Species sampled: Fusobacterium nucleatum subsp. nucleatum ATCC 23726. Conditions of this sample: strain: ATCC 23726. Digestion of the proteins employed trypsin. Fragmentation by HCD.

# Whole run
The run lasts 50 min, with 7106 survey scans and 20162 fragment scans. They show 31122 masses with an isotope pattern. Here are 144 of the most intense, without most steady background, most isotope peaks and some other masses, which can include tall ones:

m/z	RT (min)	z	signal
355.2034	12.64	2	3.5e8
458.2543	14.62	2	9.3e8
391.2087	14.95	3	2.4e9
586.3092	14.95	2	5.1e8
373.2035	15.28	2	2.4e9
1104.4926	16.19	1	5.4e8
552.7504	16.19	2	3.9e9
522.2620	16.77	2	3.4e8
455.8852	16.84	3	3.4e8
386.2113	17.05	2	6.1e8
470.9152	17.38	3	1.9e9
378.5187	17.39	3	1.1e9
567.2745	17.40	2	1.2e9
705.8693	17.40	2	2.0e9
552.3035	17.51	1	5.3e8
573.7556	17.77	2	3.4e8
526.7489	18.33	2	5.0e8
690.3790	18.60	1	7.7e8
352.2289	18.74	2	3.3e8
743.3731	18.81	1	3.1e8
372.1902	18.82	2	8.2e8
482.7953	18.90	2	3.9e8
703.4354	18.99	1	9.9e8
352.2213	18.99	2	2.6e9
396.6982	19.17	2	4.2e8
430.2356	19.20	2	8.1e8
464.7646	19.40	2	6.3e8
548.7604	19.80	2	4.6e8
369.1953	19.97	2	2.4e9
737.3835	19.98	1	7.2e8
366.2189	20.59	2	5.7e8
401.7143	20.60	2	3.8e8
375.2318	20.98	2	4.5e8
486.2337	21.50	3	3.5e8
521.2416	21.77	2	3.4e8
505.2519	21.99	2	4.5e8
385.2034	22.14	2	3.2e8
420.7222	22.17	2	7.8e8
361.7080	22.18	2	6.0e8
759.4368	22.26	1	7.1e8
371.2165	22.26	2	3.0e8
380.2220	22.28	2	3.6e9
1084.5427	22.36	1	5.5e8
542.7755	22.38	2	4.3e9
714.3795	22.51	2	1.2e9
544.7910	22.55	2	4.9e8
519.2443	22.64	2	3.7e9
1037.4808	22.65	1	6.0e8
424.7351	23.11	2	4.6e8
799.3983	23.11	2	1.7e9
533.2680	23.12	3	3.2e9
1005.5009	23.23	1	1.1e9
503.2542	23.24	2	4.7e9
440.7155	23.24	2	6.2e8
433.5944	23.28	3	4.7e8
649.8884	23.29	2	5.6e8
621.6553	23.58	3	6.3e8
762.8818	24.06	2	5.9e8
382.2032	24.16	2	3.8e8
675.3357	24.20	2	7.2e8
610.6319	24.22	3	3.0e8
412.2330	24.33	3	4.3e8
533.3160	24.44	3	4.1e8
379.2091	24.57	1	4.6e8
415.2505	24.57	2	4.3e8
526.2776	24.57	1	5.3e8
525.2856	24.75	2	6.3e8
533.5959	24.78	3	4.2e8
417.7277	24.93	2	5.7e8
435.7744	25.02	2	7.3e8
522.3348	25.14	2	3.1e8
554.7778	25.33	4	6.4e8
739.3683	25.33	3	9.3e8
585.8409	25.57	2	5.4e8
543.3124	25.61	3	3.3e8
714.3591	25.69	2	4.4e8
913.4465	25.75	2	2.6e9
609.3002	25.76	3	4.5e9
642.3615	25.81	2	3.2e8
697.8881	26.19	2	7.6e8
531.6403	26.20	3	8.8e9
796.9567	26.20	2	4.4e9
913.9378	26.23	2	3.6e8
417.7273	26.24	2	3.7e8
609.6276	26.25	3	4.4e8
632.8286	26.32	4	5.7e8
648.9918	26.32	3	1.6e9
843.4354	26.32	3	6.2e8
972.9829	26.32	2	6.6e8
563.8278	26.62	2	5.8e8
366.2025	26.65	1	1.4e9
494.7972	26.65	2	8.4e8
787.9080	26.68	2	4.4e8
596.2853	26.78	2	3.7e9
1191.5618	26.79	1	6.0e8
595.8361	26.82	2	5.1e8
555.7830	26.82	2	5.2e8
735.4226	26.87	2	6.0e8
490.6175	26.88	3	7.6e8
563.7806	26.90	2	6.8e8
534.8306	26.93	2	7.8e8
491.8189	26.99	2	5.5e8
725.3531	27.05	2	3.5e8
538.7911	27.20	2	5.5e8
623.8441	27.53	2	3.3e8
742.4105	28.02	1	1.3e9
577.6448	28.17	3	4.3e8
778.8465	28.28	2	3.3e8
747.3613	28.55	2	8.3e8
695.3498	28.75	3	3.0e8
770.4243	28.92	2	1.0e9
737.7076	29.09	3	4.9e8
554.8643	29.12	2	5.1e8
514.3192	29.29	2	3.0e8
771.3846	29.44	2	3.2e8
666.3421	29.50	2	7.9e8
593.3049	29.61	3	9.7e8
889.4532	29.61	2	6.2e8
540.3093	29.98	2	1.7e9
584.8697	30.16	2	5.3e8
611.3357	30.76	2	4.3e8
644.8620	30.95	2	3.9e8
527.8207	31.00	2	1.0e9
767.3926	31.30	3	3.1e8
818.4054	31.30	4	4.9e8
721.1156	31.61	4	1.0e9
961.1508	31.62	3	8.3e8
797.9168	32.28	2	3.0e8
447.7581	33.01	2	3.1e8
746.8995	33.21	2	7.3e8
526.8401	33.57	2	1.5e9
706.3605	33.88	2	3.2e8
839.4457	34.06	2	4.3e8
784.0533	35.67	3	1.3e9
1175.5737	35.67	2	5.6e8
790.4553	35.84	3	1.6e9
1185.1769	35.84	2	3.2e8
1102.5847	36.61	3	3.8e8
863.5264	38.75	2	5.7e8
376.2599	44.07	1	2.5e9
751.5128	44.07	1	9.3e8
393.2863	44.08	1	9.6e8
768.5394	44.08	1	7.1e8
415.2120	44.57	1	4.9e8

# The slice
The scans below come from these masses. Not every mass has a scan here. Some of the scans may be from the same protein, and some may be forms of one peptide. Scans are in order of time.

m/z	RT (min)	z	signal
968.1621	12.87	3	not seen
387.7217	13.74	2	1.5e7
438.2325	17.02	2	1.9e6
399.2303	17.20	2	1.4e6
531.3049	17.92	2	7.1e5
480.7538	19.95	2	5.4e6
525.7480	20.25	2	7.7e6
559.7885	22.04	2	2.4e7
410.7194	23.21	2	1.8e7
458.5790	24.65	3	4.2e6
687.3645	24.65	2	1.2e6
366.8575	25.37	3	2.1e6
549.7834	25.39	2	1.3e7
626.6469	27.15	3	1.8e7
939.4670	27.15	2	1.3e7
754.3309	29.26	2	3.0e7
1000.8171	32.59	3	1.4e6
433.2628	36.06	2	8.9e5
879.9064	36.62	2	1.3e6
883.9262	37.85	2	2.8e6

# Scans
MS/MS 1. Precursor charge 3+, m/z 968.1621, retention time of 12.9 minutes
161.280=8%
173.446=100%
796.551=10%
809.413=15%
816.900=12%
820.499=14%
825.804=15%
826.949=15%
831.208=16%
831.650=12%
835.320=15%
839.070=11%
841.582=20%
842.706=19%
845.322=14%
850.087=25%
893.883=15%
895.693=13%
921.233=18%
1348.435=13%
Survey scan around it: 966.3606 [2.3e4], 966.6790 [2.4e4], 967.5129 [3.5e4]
Ranked matches: no confident match

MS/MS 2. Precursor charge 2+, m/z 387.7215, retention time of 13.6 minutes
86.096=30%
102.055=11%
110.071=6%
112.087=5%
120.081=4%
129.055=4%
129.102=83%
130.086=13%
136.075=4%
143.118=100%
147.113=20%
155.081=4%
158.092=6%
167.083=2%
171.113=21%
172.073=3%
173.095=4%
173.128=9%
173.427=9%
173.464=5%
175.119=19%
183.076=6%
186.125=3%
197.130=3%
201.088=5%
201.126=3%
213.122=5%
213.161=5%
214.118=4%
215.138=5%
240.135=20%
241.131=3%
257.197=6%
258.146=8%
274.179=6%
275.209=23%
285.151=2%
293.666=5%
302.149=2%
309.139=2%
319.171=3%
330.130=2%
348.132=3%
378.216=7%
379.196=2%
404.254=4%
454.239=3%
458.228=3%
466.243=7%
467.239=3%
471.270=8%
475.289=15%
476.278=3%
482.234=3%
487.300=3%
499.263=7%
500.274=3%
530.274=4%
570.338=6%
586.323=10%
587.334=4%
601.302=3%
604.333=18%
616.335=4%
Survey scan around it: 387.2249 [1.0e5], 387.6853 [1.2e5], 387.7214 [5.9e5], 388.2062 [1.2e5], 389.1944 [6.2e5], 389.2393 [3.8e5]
Ranked matches:
* GLEAEKK, 85%
From: Trigger factor (tig, Q8R5Z2)
Labelled peaks: [(86.096, "imm. L/I"), (102.055, "imm. E"), (129.102, "y_1-H2O"), (130.086, "y_1-NH3"), (143.118, "a_2"), (147.113, "y_1"), (171.113, "b_2"), (183.076, "int. EA-H2O"), (201.088, "int. EA"), (240.135, "int. EK-H2O"), (257.197, "y_2-H2O"), (258.146, "int. EK"), (275.209, "y_2"), (293.666, "y_5-H2O(2+)"), (330.130, "int. EAE"), (404.254, "y_3"), (458.228, "int. EAEK"), (475.289, "y_4"), (586.323, "y_5-H2O"), (604.333, "y_5")]

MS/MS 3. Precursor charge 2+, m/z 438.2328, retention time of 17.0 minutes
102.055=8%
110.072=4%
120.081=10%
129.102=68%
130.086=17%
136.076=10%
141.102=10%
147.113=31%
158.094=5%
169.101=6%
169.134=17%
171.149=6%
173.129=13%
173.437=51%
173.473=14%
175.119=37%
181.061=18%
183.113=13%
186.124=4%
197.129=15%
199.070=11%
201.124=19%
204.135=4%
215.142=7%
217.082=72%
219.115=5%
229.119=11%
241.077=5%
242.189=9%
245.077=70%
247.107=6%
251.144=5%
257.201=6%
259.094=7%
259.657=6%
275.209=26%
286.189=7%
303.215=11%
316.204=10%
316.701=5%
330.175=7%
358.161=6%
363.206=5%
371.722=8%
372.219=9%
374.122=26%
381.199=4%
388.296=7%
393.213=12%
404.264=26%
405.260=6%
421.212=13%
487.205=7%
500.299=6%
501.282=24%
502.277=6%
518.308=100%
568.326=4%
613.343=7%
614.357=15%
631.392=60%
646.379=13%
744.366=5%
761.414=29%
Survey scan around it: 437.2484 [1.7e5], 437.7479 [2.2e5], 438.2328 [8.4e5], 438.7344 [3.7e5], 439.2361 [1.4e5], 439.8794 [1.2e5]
Ranked matches:
* DEINTKR, 98%
From: YARHG domain-containing protein (HMPREF0397_1238, D5RDF3)
Labelled peaks: [(102.055, "imm. E"), (158.094, "y_1-NH3"), (175.119, "y_1"), (217.082, "a_2"), (245.077, "b_2"), (251.144, "y_4-NH3(2+)"), (259.657, "y_4(2+)"), (286.189, "y_2-NH3"), (303.215, "y_2"), (316.204, "y_5(2+)"), (358.161, "b_3"), (404.264, "y_3"), (500.299, "y_4-H2O"), (501.282, "y_4-NH3"), (518.308, "y_4"), (631.392, "y_5")]

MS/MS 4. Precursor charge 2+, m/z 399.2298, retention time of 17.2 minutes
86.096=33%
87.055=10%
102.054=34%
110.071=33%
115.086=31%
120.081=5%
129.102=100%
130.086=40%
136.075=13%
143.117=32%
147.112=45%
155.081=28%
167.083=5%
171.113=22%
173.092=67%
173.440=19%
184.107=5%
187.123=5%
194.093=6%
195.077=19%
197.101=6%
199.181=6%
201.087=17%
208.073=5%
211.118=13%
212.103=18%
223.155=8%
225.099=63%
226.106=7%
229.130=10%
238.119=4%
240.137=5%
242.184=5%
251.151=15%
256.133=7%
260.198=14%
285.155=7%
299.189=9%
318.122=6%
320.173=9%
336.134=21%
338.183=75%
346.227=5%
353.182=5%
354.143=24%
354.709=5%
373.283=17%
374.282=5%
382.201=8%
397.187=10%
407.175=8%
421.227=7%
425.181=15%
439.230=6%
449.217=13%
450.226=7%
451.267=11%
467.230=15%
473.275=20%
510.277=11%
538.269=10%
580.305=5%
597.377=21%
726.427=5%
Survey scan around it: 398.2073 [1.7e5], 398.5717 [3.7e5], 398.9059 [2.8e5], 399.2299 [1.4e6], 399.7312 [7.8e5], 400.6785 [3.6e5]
Ranked matches:
* AESHLLK, 95%
From: Trigger factor (tig, Q8R5Z2)
Labelled peaks: [(86.096, "imm. L/I"), (102.054, "imm. E"), (110.071, "imm. H"), (129.102, "y_1-H2O"), (130.086, "y_1-NH3"), (147.112, "y_1"), (173.092, "a_2"), (201.087, "b_2"), (260.198, "y_2"), (299.189, "y_5(2+)"), (320.173, "int. SHL-H2O"), (336.134, "int. ESH-H2O"), (338.183, "int. SHL"), (354.143, "int. ESH"), (354.709, "y_6-H2O(2+)"), (373.283, "y_3"), (397.187, "a_4"), (407.175, "b_4-H2O"), (425.181, "b_4"), (451.267, "int. SHLL"), (467.230, "int. ESHL"), (538.269, "b_5"), (597.377, "y_5"), (726.427, "y_6")]

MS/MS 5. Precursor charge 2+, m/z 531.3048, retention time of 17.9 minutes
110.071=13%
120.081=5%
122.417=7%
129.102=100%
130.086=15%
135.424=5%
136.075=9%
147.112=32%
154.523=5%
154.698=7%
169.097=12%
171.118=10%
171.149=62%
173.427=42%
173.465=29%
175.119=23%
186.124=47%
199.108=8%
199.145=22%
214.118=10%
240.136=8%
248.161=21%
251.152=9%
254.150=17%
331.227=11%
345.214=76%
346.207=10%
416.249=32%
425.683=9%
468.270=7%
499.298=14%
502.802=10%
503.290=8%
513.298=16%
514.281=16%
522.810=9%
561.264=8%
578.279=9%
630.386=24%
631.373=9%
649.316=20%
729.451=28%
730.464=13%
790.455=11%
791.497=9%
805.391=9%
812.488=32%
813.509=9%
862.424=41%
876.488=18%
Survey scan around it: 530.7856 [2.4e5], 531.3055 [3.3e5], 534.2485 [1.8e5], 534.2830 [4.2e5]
Ranked matches:
* GKM(+15.99)VTIAPTK, 99%
From: YARHG domain-containing protein (HMPREF0397_1238, D5RDF3)
Labelled peaks: [(129.102, "y_1-H2O"), (130.086, "y_1-NH3"), (147.112, "y_1"), (169.097, "b_2-NH3"), (186.124, "b_2"), (248.161, "y_2"), (345.214, "y_3"), (416.249, "y_4"), (630.386, "y_6"), (729.451, "y_7"), (812.488, "y_8-CH4SO"), (876.488, "y_8")]

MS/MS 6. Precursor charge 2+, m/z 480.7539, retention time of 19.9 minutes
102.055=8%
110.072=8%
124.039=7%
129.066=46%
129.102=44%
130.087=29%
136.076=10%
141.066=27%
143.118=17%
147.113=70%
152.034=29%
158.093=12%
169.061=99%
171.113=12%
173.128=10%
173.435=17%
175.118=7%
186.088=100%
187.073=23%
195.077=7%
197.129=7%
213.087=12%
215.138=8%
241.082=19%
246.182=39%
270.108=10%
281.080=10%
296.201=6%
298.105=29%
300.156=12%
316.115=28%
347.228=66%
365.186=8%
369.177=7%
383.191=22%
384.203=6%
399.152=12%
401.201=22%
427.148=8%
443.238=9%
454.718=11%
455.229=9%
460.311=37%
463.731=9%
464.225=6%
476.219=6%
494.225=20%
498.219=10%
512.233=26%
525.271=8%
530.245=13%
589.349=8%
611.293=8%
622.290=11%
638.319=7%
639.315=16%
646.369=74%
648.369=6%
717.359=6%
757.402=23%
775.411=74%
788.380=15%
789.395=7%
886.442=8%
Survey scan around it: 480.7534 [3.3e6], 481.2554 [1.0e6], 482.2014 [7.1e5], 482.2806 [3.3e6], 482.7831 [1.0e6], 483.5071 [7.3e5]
Ranked matches:
* GQEGEITVK, 99%
From: Trigger factor (tig, Q8R5Z2)
Labelled peaks: [(102.055, "imm. E"), (129.102, "y_1-H2O"), (130.087, "y_1-NH3"), (147.113, "y_1"), (158.093, "a_2"), (169.061, "b_2-NH3"), (186.088, "b_2"), (187.073, "int. EG"), (197.129, "int. IT-H2O"), (215.138, "int. IT"), (246.182, "y_2"), (298.105, "b_3-NH3"), (300.156, "int. GEI"), (316.115, "int. EGE"), (347.228, "y_3"), (401.201, "int. GEIT"), (443.238, "y_8-H2O(2+)"), (460.311, "y_4"), (589.349, "y_5"), (646.369, "y_6"), (757.402, "y_7-H2O"), (775.411, "y_7"), (886.442, "y_8-NH3")]

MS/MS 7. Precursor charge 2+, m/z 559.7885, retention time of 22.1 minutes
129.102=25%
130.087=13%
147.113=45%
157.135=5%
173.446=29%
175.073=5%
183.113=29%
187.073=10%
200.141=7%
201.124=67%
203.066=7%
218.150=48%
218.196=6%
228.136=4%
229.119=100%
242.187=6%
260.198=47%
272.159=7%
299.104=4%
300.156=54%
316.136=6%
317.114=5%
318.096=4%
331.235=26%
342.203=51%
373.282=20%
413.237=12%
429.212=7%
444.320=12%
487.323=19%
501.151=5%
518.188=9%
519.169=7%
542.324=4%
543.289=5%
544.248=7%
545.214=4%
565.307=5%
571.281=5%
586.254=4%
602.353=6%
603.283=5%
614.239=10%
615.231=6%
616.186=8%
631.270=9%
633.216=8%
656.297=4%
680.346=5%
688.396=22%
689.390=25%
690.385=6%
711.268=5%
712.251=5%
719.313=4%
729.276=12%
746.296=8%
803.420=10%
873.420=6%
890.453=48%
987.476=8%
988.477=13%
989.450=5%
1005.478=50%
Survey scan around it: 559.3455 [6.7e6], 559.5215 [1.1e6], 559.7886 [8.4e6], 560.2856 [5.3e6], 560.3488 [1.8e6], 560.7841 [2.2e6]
Ranked matches:
* IDSDSNNIIK, 99%
From: YARHG domain-containing protein (HMPREF0397_1238, D5RDF3)
Labelled peaks: [(129.102, "y_1-H2O"), (130.087, "y_1-NH3"), (147.113, "y_1"), (175.073, "int. DS-CO"), (200.141, "int. NI-CO"), (201.124, "a_2"), (203.066, "int. DS"), (228.136, "int. NI"), (229.119, "b_2"), (242.187, "y_2-H2O"), (260.198, "y_2"), (318.096, "int. DSD"), (373.282, "y_3"), (429.212, "int. SNNI"), (487.323, "y_4"), (614.239, "b_6-H2O"), (615.231, "b_6-NH3"), (688.396, "y_6"), (729.276, "b_7-NH3"), (746.296, "b_7"), (803.420, "y_7"), (873.420, "y_8-NH3"), (890.453, "y_8"), (987.476, "y_9-H2O"), (988.477, "y_9-NH3"), (1005.478, "y_9")]

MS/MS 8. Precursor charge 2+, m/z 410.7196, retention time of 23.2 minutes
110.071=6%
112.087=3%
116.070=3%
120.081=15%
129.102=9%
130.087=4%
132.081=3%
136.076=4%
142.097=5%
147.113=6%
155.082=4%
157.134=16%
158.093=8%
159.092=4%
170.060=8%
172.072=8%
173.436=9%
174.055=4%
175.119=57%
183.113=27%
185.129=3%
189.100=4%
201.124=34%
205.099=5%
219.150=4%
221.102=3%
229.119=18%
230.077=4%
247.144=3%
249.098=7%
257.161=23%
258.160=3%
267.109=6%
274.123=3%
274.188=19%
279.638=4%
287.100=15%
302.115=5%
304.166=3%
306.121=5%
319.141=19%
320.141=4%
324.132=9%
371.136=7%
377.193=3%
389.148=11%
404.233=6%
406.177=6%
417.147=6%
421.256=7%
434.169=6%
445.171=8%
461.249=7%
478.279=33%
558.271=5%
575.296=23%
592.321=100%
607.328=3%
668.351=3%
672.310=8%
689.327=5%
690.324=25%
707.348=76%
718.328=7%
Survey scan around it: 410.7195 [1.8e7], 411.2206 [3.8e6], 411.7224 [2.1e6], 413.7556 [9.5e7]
Ranked matches:
* LDNGFVR, 99%
From: YARHG domain-containing protein (HMPREF0397_1238, D5RDF3)
Labelled peaks: [(112.087, "imm. R-NH3"), (120.081, "imm. F"), (158.093, "y_1-NH3"), (172.072, "int. NG"), (175.119, "y_1"), (201.124, "a_2"), (205.099, "int. GF"), (219.150, "int. FV-CO"), (229.119, "b_2"), (230.077, "int. DN"), (247.144, "int. FV"), (257.161, "y_2-NH3"), (274.188, "y_2"), (287.100, "int. DNG"), (304.166, "int. GFV"), (319.141, "int. NGF"), (404.233, "y_3-NH3"), (421.256, "y_3"), (434.169, "int. DNGF"), (461.249, "y_4-NH3"), (478.279, "y_4"), (575.296, "y_5-NH3"), (592.321, "y_5"), (690.324, "y_6-NH3"), (707.348, "y_6")]

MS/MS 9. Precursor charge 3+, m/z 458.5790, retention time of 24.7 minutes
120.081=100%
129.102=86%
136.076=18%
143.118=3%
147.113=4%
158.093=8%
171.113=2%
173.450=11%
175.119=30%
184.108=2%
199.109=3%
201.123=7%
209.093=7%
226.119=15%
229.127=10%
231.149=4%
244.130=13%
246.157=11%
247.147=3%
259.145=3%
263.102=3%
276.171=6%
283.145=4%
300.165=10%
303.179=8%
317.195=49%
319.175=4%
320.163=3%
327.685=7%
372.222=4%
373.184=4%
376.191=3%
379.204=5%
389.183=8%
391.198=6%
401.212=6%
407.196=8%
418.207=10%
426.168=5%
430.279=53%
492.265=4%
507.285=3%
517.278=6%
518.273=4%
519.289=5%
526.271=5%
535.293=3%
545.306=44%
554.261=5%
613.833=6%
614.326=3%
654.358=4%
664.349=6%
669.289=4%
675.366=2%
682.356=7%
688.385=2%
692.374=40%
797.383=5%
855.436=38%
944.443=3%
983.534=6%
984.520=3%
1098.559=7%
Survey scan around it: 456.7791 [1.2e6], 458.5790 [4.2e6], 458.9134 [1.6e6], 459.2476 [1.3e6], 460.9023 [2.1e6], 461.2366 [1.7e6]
Ranked matches:
* FKDKYFDIAAR, 99%
From: YARHG domain-containing protein (HMPREF0397_1238, D5RDF3)
Labelled peaks: [(120.081, "imm. F"), (136.076, "imm. Y"), (158.093, "y_1-NH3"), (175.119, "y_1"), (229.127, "y_2-NH3"), (244.130, "int. KD"), (246.157, "y_2"), (259.145, "b_2-NH3"), (263.102, "int. FD"), (276.171, "b_2"), (300.165, "y_3-NH3"), (317.195, "y_3"), (372.222, "int. KDK"), (373.184, "b_3-H2O"), (391.198, "b_3"), (407.196, "int. DKY"), (426.168, "int. YFD"), (430.279, "y_4"), (492.265, "y_8(2+)"), (519.289, "b_4"), (545.306, "y_5"), (554.261, "int. DKYF"), (613.833, "y_10(2+)"), (654.358, "a_5"), (664.349, "b_5-H2O"), (682.356, "b_5"), (692.374, "y_6"), (855.436, "y_7"), (944.443, "b_7"), (983.534, "y_8"), (1098.559, "y_9")]

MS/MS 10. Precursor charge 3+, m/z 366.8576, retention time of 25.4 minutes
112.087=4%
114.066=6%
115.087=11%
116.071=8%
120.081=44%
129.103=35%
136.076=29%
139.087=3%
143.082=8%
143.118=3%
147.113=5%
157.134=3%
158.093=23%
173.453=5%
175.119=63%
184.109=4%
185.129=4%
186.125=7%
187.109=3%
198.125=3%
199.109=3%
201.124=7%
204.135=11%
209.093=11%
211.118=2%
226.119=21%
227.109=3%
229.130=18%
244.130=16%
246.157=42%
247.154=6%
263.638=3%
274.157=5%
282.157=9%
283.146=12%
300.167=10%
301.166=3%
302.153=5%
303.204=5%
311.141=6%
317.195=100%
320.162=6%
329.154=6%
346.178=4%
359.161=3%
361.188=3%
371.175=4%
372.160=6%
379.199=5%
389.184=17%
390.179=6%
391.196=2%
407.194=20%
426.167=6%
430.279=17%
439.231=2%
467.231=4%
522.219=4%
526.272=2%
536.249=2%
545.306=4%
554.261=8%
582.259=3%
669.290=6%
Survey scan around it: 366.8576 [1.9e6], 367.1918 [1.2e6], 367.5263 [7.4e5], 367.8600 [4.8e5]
Compared with scan 9, this peptide measures about 275.16 Da lighter. Recurring here: scan 9's y_1, y_2, y_3, y_4 and y_5. Shifted by that mass: scan 9's b_4 to 244.130 (b_2 here), b_5 to 407.194 (b_3 here), b_7 to 669.290 (b_5 here).
Ranked matches:
* DKYFDIAAR, 99%
From: YARHG domain-containing protein (HMPREF0397_1238, D5RDF3)
Labelled peaks: [(112.087, "imm. R-NH3"), (115.087, "int. AA-CO"), (120.081, "imm. F"), (136.076, "imm. Y"), (143.082, "int. AA"), (157.134, "int. IA-CO"), (158.093, "y_1-NH3"), (175.119, "y_1"), (185.129, "int. IA"), (226.119, "b_2-H2O"), (229.130, "y_2-NH3"), (244.130, "b_2"), (246.157, "y_2"), (283.146, "int. YF-CO"), (300.167, "y_3-NH3"), (311.141, "int. YF"), (317.195, "y_3"), (379.199, "a_3"), (389.184, "b_3-H2O"), (407.194, "b_3"), (426.167, "int. YFD"), (430.279, "y_4"), (526.272, "a_4"), (536.249, "b_4-H2O"), (545.306, "y_5"), (554.261, "b_4"), (669.290, "b_5")]

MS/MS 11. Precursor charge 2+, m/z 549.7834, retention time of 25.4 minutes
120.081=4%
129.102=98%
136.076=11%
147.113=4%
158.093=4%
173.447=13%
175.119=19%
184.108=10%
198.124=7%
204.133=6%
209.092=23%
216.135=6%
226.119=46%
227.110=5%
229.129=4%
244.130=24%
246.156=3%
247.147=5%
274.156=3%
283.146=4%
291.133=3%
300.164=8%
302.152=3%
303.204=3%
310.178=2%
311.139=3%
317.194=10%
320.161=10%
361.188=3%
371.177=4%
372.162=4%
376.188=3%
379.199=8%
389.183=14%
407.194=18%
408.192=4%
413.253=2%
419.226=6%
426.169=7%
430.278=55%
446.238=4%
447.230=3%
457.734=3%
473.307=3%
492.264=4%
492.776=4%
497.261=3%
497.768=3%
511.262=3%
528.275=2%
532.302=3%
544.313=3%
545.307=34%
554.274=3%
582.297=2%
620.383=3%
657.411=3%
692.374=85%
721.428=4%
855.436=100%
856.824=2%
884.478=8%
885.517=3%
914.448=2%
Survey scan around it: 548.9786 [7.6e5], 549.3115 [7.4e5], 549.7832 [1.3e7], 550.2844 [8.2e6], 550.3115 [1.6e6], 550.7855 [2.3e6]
The same neutral mass as scan 10, in a different charge state and at about the same time. The peaks in common include scan 10's b_2, b_3, y_1, y_2, y_3, y_4 and y_5.
Ranked matches:
* DKYFDIAAR, 99%
From: YARHG domain-containing protein (HMPREF0397_1238, D5RDF3)
Labelled peaks: [(120.081, "imm. F"), (136.076, "imm. Y"), (158.093, "y_1-NH3"), (175.119, "y_1"), (216.135, "a_2"), (226.119, "b_2-H2O"), (229.129, "y_2-NH3"), (244.130, "b_2"), (246.156, "y_2"), (283.146, "int. YF-CO"), (300.164, "y_3-NH3"), (311.139, "int. YF"), (317.194, "y_3"), (376.188, "int. FDI"), (379.199, "a_3"), (389.183, "b_3-H2O"), (407.194, "b_3"), (413.253, "y_4-NH3"), (426.169, "int. YFD"), (430.278, "y_4"), (528.275, "y_5-NH3"), (545.307, "y_5"), (692.374, "y_6"), (855.436, "y_7")]

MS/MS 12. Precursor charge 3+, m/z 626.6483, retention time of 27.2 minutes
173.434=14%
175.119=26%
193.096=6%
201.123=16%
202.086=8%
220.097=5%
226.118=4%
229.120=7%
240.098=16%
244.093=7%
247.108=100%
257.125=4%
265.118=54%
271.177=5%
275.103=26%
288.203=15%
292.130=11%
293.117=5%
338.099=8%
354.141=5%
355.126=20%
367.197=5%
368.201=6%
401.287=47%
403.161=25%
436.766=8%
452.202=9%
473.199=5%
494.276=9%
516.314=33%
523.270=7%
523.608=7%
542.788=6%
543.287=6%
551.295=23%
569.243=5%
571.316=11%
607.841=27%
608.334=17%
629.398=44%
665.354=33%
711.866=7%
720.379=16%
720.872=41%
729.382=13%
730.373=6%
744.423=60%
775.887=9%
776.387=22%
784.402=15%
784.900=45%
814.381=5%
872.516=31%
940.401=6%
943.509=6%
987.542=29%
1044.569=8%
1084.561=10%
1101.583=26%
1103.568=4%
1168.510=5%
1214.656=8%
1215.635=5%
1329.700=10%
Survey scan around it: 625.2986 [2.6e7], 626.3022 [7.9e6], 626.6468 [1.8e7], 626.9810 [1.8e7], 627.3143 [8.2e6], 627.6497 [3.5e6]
Ranked matches:
* EYQQDLNDKDLDIIR, 99%
From: YARHG domain-containing protein (HMPREF0397_1238, D5RDF3)
Labelled peaks: [(175.119, "y_1"), (201.123, "int. DL-CO"), (229.120, "int. DL"), (244.093, "int. QD"), (257.125, "int. QQ"), (265.118, "a_2"), (271.177, "y_2-NH3"), (275.103, "b_2-H2O"), (288.203, "y_2"), (292.130, "int. YQ"), (293.117, "b_2"), (401.287, "y_3"), (403.161, "b_3-H2O"), (436.766, "y_7(2+)"), (473.199, "int. NDKD"), (494.276, "y_8(2+)"), (516.314, "y_4"), (542.788, "y_9-NH3(2+)"), (543.287, "y_9-NH3(2+)+i"), (551.295, "y_9(2+)"), (607.841, "y_10(2+)"), (629.398, "y_5"), (665.354, "y_11(2+)"), (720.379, "y_12-H2O(2+)"), (720.872, "y_12-NH3(2+)"), (729.382, "y_12(2+)"), (744.423, "y_6"), (784.402, "y_13-H2O(2+)"), (784.900, "y_13-NH3(2+)"), (872.516, "y_7"), (987.542, "y_8"), (1084.561, "y_9-NH3"), (1101.583, "y_9"), (1329.700, "y_11")]

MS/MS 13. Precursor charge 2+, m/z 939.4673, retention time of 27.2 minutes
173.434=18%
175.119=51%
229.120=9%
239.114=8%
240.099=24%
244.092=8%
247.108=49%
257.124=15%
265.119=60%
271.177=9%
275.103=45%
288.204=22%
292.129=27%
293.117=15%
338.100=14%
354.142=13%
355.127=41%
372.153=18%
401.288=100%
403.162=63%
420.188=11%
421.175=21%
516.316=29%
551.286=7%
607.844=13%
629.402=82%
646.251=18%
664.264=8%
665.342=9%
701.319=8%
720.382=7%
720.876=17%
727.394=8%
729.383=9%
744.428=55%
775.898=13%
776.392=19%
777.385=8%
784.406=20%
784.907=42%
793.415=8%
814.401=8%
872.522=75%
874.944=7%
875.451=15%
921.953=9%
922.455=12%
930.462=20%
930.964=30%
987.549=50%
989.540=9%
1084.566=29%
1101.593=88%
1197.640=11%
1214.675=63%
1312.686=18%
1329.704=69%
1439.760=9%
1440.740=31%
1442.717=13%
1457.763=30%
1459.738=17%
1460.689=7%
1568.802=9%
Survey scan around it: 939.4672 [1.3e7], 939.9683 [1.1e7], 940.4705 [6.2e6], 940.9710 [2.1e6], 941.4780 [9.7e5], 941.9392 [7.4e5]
Same neutral mass as scan 12, at another charge and at about the same time. The peaks in common include that scan's y_5, y_6, y_7, y_8, y_9, y_10(2+), y_11 and y_12(2+).
Ranked matches:
* EYQQDLNDKDLDIIR, 99%
From: YARHG domain-containing protein (HMPREF0397_1238, D5RDF3)
Labelled peaks: [(175.119, "y_1"), (229.120, "int. DL"), (244.092, "int. QD"), (257.124, "int. QQ"), (265.119, "a_2"), (271.177, "y_2-NH3"), (275.103, "b_2-H2O"), (288.204, "y_2"), (292.129, "int. YQ"), (293.117, "b_2"), (372.153, "int. QQD"), (401.288, "y_3"), (403.162, "b_3-H2O"), (420.188, "int. YQQ"), (421.175, "b_3"), (516.316, "y_4"), (607.844, "y_10(2+)"), (629.402, "y_5"), (646.251, "b_5-H2O"), (664.264, "b_5"), (720.382, "y_12-H2O(2+)"), (720.876, "y_12-NH3(2+)"), (727.394, "y_6-NH3"), (729.383, "y_12(2+)"), (744.428, "y_6"), (784.406, "y_13-H2O(2+)"), (784.907, "y_13-NH3(2+)"), (793.415, "y_13(2+)"), (872.522, "y_7"), (874.944, "y_14(2+)"), (875.451, "y_14(2+)+i"), (930.462, "p-H2O(2+)"), (930.964, "p-NH3(2+)"), (987.549, "y_8"), (1084.566, "y_9-NH3"), (1101.593, "y_9"), (1197.640, "y_10-NH3"), (1214.675, "y_10"), (1312.686, "y_11-NH3"), (1329.704, "y_11"), (1439.760, "y_12-H2O"), (1440.740, "y_12-NH3"), (1457.763, "y_12"), (1568.802, "y_13-NH3")]

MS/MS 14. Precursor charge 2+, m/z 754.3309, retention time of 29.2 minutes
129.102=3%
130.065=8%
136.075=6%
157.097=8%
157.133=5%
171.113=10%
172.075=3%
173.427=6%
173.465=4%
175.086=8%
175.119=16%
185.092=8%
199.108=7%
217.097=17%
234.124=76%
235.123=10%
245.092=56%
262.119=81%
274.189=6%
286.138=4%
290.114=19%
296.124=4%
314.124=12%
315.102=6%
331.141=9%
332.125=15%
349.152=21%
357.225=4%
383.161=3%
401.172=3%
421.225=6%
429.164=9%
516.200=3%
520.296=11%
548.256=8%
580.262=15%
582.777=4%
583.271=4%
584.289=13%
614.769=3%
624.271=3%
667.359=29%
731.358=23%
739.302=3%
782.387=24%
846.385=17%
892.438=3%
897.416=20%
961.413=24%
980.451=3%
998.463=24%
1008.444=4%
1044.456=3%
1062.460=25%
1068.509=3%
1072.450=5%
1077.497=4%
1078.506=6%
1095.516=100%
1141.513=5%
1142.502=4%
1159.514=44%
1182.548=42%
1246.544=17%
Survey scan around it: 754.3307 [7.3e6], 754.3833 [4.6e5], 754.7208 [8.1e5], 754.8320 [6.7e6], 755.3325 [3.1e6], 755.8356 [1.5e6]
Ranked matches:
* NFSPTDDFYM(+15.99)VR, 99%
From: YARHG domain-containing protein (HMPREF0397_1238, D5RDF3)
Labelled peaks: [(136.075, "imm. Y"), (157.097, "int. SP-CO"), (171.113, "int. PT-CO"), (175.119, "y_1"), (185.092, "int. SP"), (199.108, "int. PT"), (234.124, "a_2"), (245.092, "b_2-NH3"), (262.119, "b_2"), (274.189, "y_2"), (331.141, "b_3-H2O"), (332.125, "b_3-NH3"), (349.152, "b_3"), (357.225, "y_3-CH4SO"), (401.172, "int. SPTD"), (421.225, "y_3"), (429.164, "int. PTDD"), (580.262, "y_9(2+)"), (584.289, "y_4"), (614.769, "y_10-H2O(2+)"), (667.359, "y_5-CH4SO"), (731.358, "y_5"), (739.302, "int. PTDDFY"), (782.387, "y_6-CH4SO"), (846.385, "y_6"), (897.416, "y_7-CH4SO"), (961.413, "y_7"), (998.463, "y_8-CH4SO"), (1044.456, "y_8-H2O"), (1062.460, "y_8"), (1095.516, "y_9-CH4SO"), (1141.513, "y_9-H2O"), (1159.514, "y_9"), (1182.548, "y_10-CH4SO"), (1246.544, "y_10")]

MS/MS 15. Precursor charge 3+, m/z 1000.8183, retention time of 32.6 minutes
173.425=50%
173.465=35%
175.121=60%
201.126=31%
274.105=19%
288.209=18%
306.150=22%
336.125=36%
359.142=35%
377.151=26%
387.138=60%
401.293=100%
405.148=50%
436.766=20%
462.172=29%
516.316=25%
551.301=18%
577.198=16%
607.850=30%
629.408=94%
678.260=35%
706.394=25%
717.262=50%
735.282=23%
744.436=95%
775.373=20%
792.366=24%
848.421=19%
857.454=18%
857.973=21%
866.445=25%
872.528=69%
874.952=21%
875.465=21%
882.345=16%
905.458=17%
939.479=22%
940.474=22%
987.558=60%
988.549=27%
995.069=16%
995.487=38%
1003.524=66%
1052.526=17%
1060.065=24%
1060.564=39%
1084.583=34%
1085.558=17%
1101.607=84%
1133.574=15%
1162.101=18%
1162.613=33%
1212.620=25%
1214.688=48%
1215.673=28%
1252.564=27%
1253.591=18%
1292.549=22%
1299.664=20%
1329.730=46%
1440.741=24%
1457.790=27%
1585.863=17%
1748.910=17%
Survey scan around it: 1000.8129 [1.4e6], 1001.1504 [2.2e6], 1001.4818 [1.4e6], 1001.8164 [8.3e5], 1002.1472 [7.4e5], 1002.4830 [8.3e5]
Ranked matches:
* GN(-17.03)SYGDTGFIKEYQQDLNDKDLDIIR, 35%
From: YARHG domain-containing protein (HMPREF0397_1238, D5RDF3), if the peptide is right
Labelled peaks: [(175.121, "y_1"), (274.105, "int. GDT"), (288.209, "y_2"), (306.150, "int. TGF"), (336.125, "int. YGD"), (377.151, "a_4"), (387.138, "b_4-H2O"), (401.293, "y_3"), (405.148, "b_4"), (436.766, "y_7(2+)"), (462.172, "b_5"), (516.316, "y_4"), (551.301, "y_9(2+)"), (577.198, "b_6"), (607.850, "y_10(2+)"), (629.408, "y_5"), (717.262, "b_8-H2O"), (744.436, "y_6"), (866.445, "y_14-NH3(2+)"), (872.528, "y_7"), (874.952, "y_14(2+)"), (882.345, "b_9"), (939.479, "y_15(2+)"), (987.558, "y_8"), (1003.524, "y_16(2+)"), (1060.065, "y_17(2+)"), (1060.564, "y_17(2+)+i"), (1084.583, "y_9-NH3"), (1101.607, "y_9"), (1162.101, "y_19(2+)"), (1212.620, "y_20(2+)"), (1214.688, "y_10"), (1252.564, "b_12"), (1329.730, "y_11"), (1440.741, "y_12-NH3"), (1457.790, "y_12"), (1585.863, "y_13"), (1748.910, "y_14")]

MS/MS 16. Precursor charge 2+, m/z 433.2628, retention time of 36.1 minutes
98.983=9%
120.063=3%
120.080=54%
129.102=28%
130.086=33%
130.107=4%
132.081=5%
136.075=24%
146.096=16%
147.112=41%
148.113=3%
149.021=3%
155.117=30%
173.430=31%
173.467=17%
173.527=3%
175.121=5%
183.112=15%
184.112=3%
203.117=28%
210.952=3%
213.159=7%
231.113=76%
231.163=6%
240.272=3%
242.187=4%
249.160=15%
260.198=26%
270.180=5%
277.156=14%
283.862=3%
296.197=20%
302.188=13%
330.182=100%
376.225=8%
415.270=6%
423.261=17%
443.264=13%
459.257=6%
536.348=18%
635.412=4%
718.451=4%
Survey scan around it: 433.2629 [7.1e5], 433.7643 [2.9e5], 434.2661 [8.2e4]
Ranked matches:
* (+26.02)-FGVIYLK, 80%
From: YARHG domain-containing protein (HMPREF0397_1238, D5RDF3), if the peptide is right
Labelled peaks: [(120.080, "imm. F"), (129.102, "y_1-H2O"), (130.086, "y_1-NH3"), (136.075, "imm. Y"), (146.096, "a_1"), (147.112, "y_1"), (203.117, "a_2"), (213.159, "int. VI"), (231.113, "b_2"), (242.187, "y_2-H2O"), (249.160, "int. IY-CO"), (260.198, "y_2"), (270.180, "int. GVI"), (277.156, "int. IY"), (302.188, "a_3"), (330.182, "b_3"), (376.225, "int. VIY"), (415.270, "a_4"), (423.261, "y_3"), (443.264, "b_4"), (536.348, "y_4"), (635.412, "y_5")]

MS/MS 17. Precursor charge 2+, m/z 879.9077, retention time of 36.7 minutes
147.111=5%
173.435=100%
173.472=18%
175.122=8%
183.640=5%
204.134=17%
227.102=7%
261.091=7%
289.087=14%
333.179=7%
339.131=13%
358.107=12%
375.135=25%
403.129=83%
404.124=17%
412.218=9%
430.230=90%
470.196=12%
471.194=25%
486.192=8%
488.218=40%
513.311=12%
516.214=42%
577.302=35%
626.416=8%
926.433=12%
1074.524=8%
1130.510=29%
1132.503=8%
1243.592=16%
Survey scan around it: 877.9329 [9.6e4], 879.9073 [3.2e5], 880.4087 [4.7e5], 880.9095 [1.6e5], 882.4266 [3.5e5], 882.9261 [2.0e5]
Ranked matches:
* (+42.01)-MDNILGFGYEFPEGK, 90%
From: YARHG domain-containing protein (HMPREF0397_1238, D5RDF3)
Labelled peaks: [(147.111, "y_1"), (204.134, "y_2"), (227.102, "int. PE"), (261.091, "a_2"), (289.087, "b_2"), (333.179, "y_3"), (375.135, "a_3"), (403.129, "b_3"), (412.218, "y_4-H2O"), (430.230, "y_4"), (488.218, "a_4"), (516.214, "b_4"), (577.302, "y_5"), (926.433, "y_8"), (1130.510, "y_10"), (1243.592, "y_11")]

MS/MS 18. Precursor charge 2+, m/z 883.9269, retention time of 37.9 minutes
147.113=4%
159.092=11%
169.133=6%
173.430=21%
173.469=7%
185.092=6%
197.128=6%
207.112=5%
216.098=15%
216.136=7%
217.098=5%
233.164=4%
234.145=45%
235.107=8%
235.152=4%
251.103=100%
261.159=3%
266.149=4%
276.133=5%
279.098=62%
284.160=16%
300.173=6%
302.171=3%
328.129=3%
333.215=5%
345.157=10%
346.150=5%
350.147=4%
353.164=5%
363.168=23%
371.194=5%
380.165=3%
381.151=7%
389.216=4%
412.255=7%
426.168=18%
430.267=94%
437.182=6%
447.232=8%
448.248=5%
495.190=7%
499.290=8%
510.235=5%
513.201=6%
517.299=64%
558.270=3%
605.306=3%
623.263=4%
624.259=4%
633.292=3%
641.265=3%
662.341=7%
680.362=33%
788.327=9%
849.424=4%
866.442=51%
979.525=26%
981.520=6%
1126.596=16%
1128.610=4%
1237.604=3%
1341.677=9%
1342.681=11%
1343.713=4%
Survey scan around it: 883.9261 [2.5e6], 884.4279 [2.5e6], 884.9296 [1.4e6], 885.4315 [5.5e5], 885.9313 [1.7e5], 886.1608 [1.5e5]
Ranked matches:
* DYFSQFIWYSPVSK, 99%
From: YARHG domain-containing protein (HMPREF0397_1238, D5RDF3)
Labelled peaks: [(147.113, "y_1"), (159.092, "imm. W"), (169.133, "int. PV-CO"), (185.092, "int. SP"), (197.128, "int. PV"), (207.112, "int. FS-CO"), (216.098, "int. SQ"), (216.136, "y_2-H2O"), (217.098, "int. FS-H2O"), (233.164, "int. FI-CO"), (234.145, "y_2"), (235.107, "int. FS"), (251.103, "a_2"), (261.159, "int. FI"), (266.149, "int. SPV-H2O"), (276.133, "int. QF"), (279.098, "b_2"), (284.160, "int. SPV"), (300.173, "int. IW"), (333.215, "y_3"), (345.157, "int. FSQ-H2O"), (363.168, "int. FSQ"), (371.194, "int. SPVS"), (389.216, "int. QFI"), (412.255, "y_4-H2O"), (426.168, "b_3"), (430.267, "y_4"), (437.182, "int. WYS"), (495.190, "b_4-H2O"), (499.290, "y_5-H2O"), (510.235, "int. FSQF"), (513.201, "b_4"), (517.299, "y_5"), (641.265, "b_5"), (680.362, "y_6"), (788.327, "b_6"), (849.424, "y_7-NH3"), (866.442, "y_7"), (979.525, "y_8"), (1126.596, "y_9"), (1341.677, "y_11"), (1342.681, "y_11+i")]

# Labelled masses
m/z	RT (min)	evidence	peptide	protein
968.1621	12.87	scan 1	unknown	-
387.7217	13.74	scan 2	GLEAEKK	tig
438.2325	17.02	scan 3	DEINTKR	YARHG domain-containing protein (D5RDF3)
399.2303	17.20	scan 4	AESHLLK	tig
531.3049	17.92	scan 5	GKM(+15.99)VTIAPTK	YARHG domain-containing protein (D5RDF3)
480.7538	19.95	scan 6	GQEGEITVK	tig
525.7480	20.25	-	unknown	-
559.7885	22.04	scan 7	IDSDSNNIIK	YARHG domain-containing protein (D5RDF3)
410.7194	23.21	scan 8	LDNGFVR	YARHG domain-containing protein (D5RDF3)
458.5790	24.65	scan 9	FKDKYFDIAAR	YARHG domain-containing protein (D5RDF3)
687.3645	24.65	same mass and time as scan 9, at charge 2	FKDKYFDIAAR	YARHG domain-containing protein (D5RDF3)
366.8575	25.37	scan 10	DKYFDIAAR	YARHG domain-containing protein (D5RDF3)
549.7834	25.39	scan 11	DKYFDIAAR	YARHG domain-containing protein (D5RDF3)
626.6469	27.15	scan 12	EYQQDLNDKDLDIIR	YARHG domain-containing protein (D5RDF3)
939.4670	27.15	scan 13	EYQQDLNDKDLDIIR	YARHG domain-containing protein (D5RDF3)
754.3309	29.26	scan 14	NFSPTDDFYM(+15.99)VR	YARHG domain-containing protein (D5RDF3)
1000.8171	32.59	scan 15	GN(-17.03)SYGDTGFIKEYQQDLNDKDLDIIR (only a guess)	YARHG domain-containing protein (D5RDF3), if the peptide is right
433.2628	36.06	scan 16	(+26.02)-FGVIYLK (uncertain)	YARHG domain-containing protein (D5RDF3), if the peptide is right
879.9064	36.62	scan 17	(+42.01)-MDNILGFGYEFPEGK	YARHG domain-containing protein (D5RDF3)
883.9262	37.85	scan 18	DYFSQFIWYSPVSK	YARHG domain-containing protein (D5RDF3)

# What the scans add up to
- Scans 2, 4 and 6: 3 peptides of Trigger factor (tig, Q8R5Z2). These scans cover residues 120-126, 183-189 and 209-217 of its 429 residues.
- Scans 3, 5, 7, 8, 9, 10, 11, 12, 13, 14, 17 and 18: 10 peptides of YARHG domain-containing protein (HMPREF0397_1238, D5RDF3). These scans cover residues 232-241, 261-267, 272-298, 304-314, 326-340, 358-371, 375-384 and 387-393 of its 395 residues. Scans 15 and 16 may belong here too.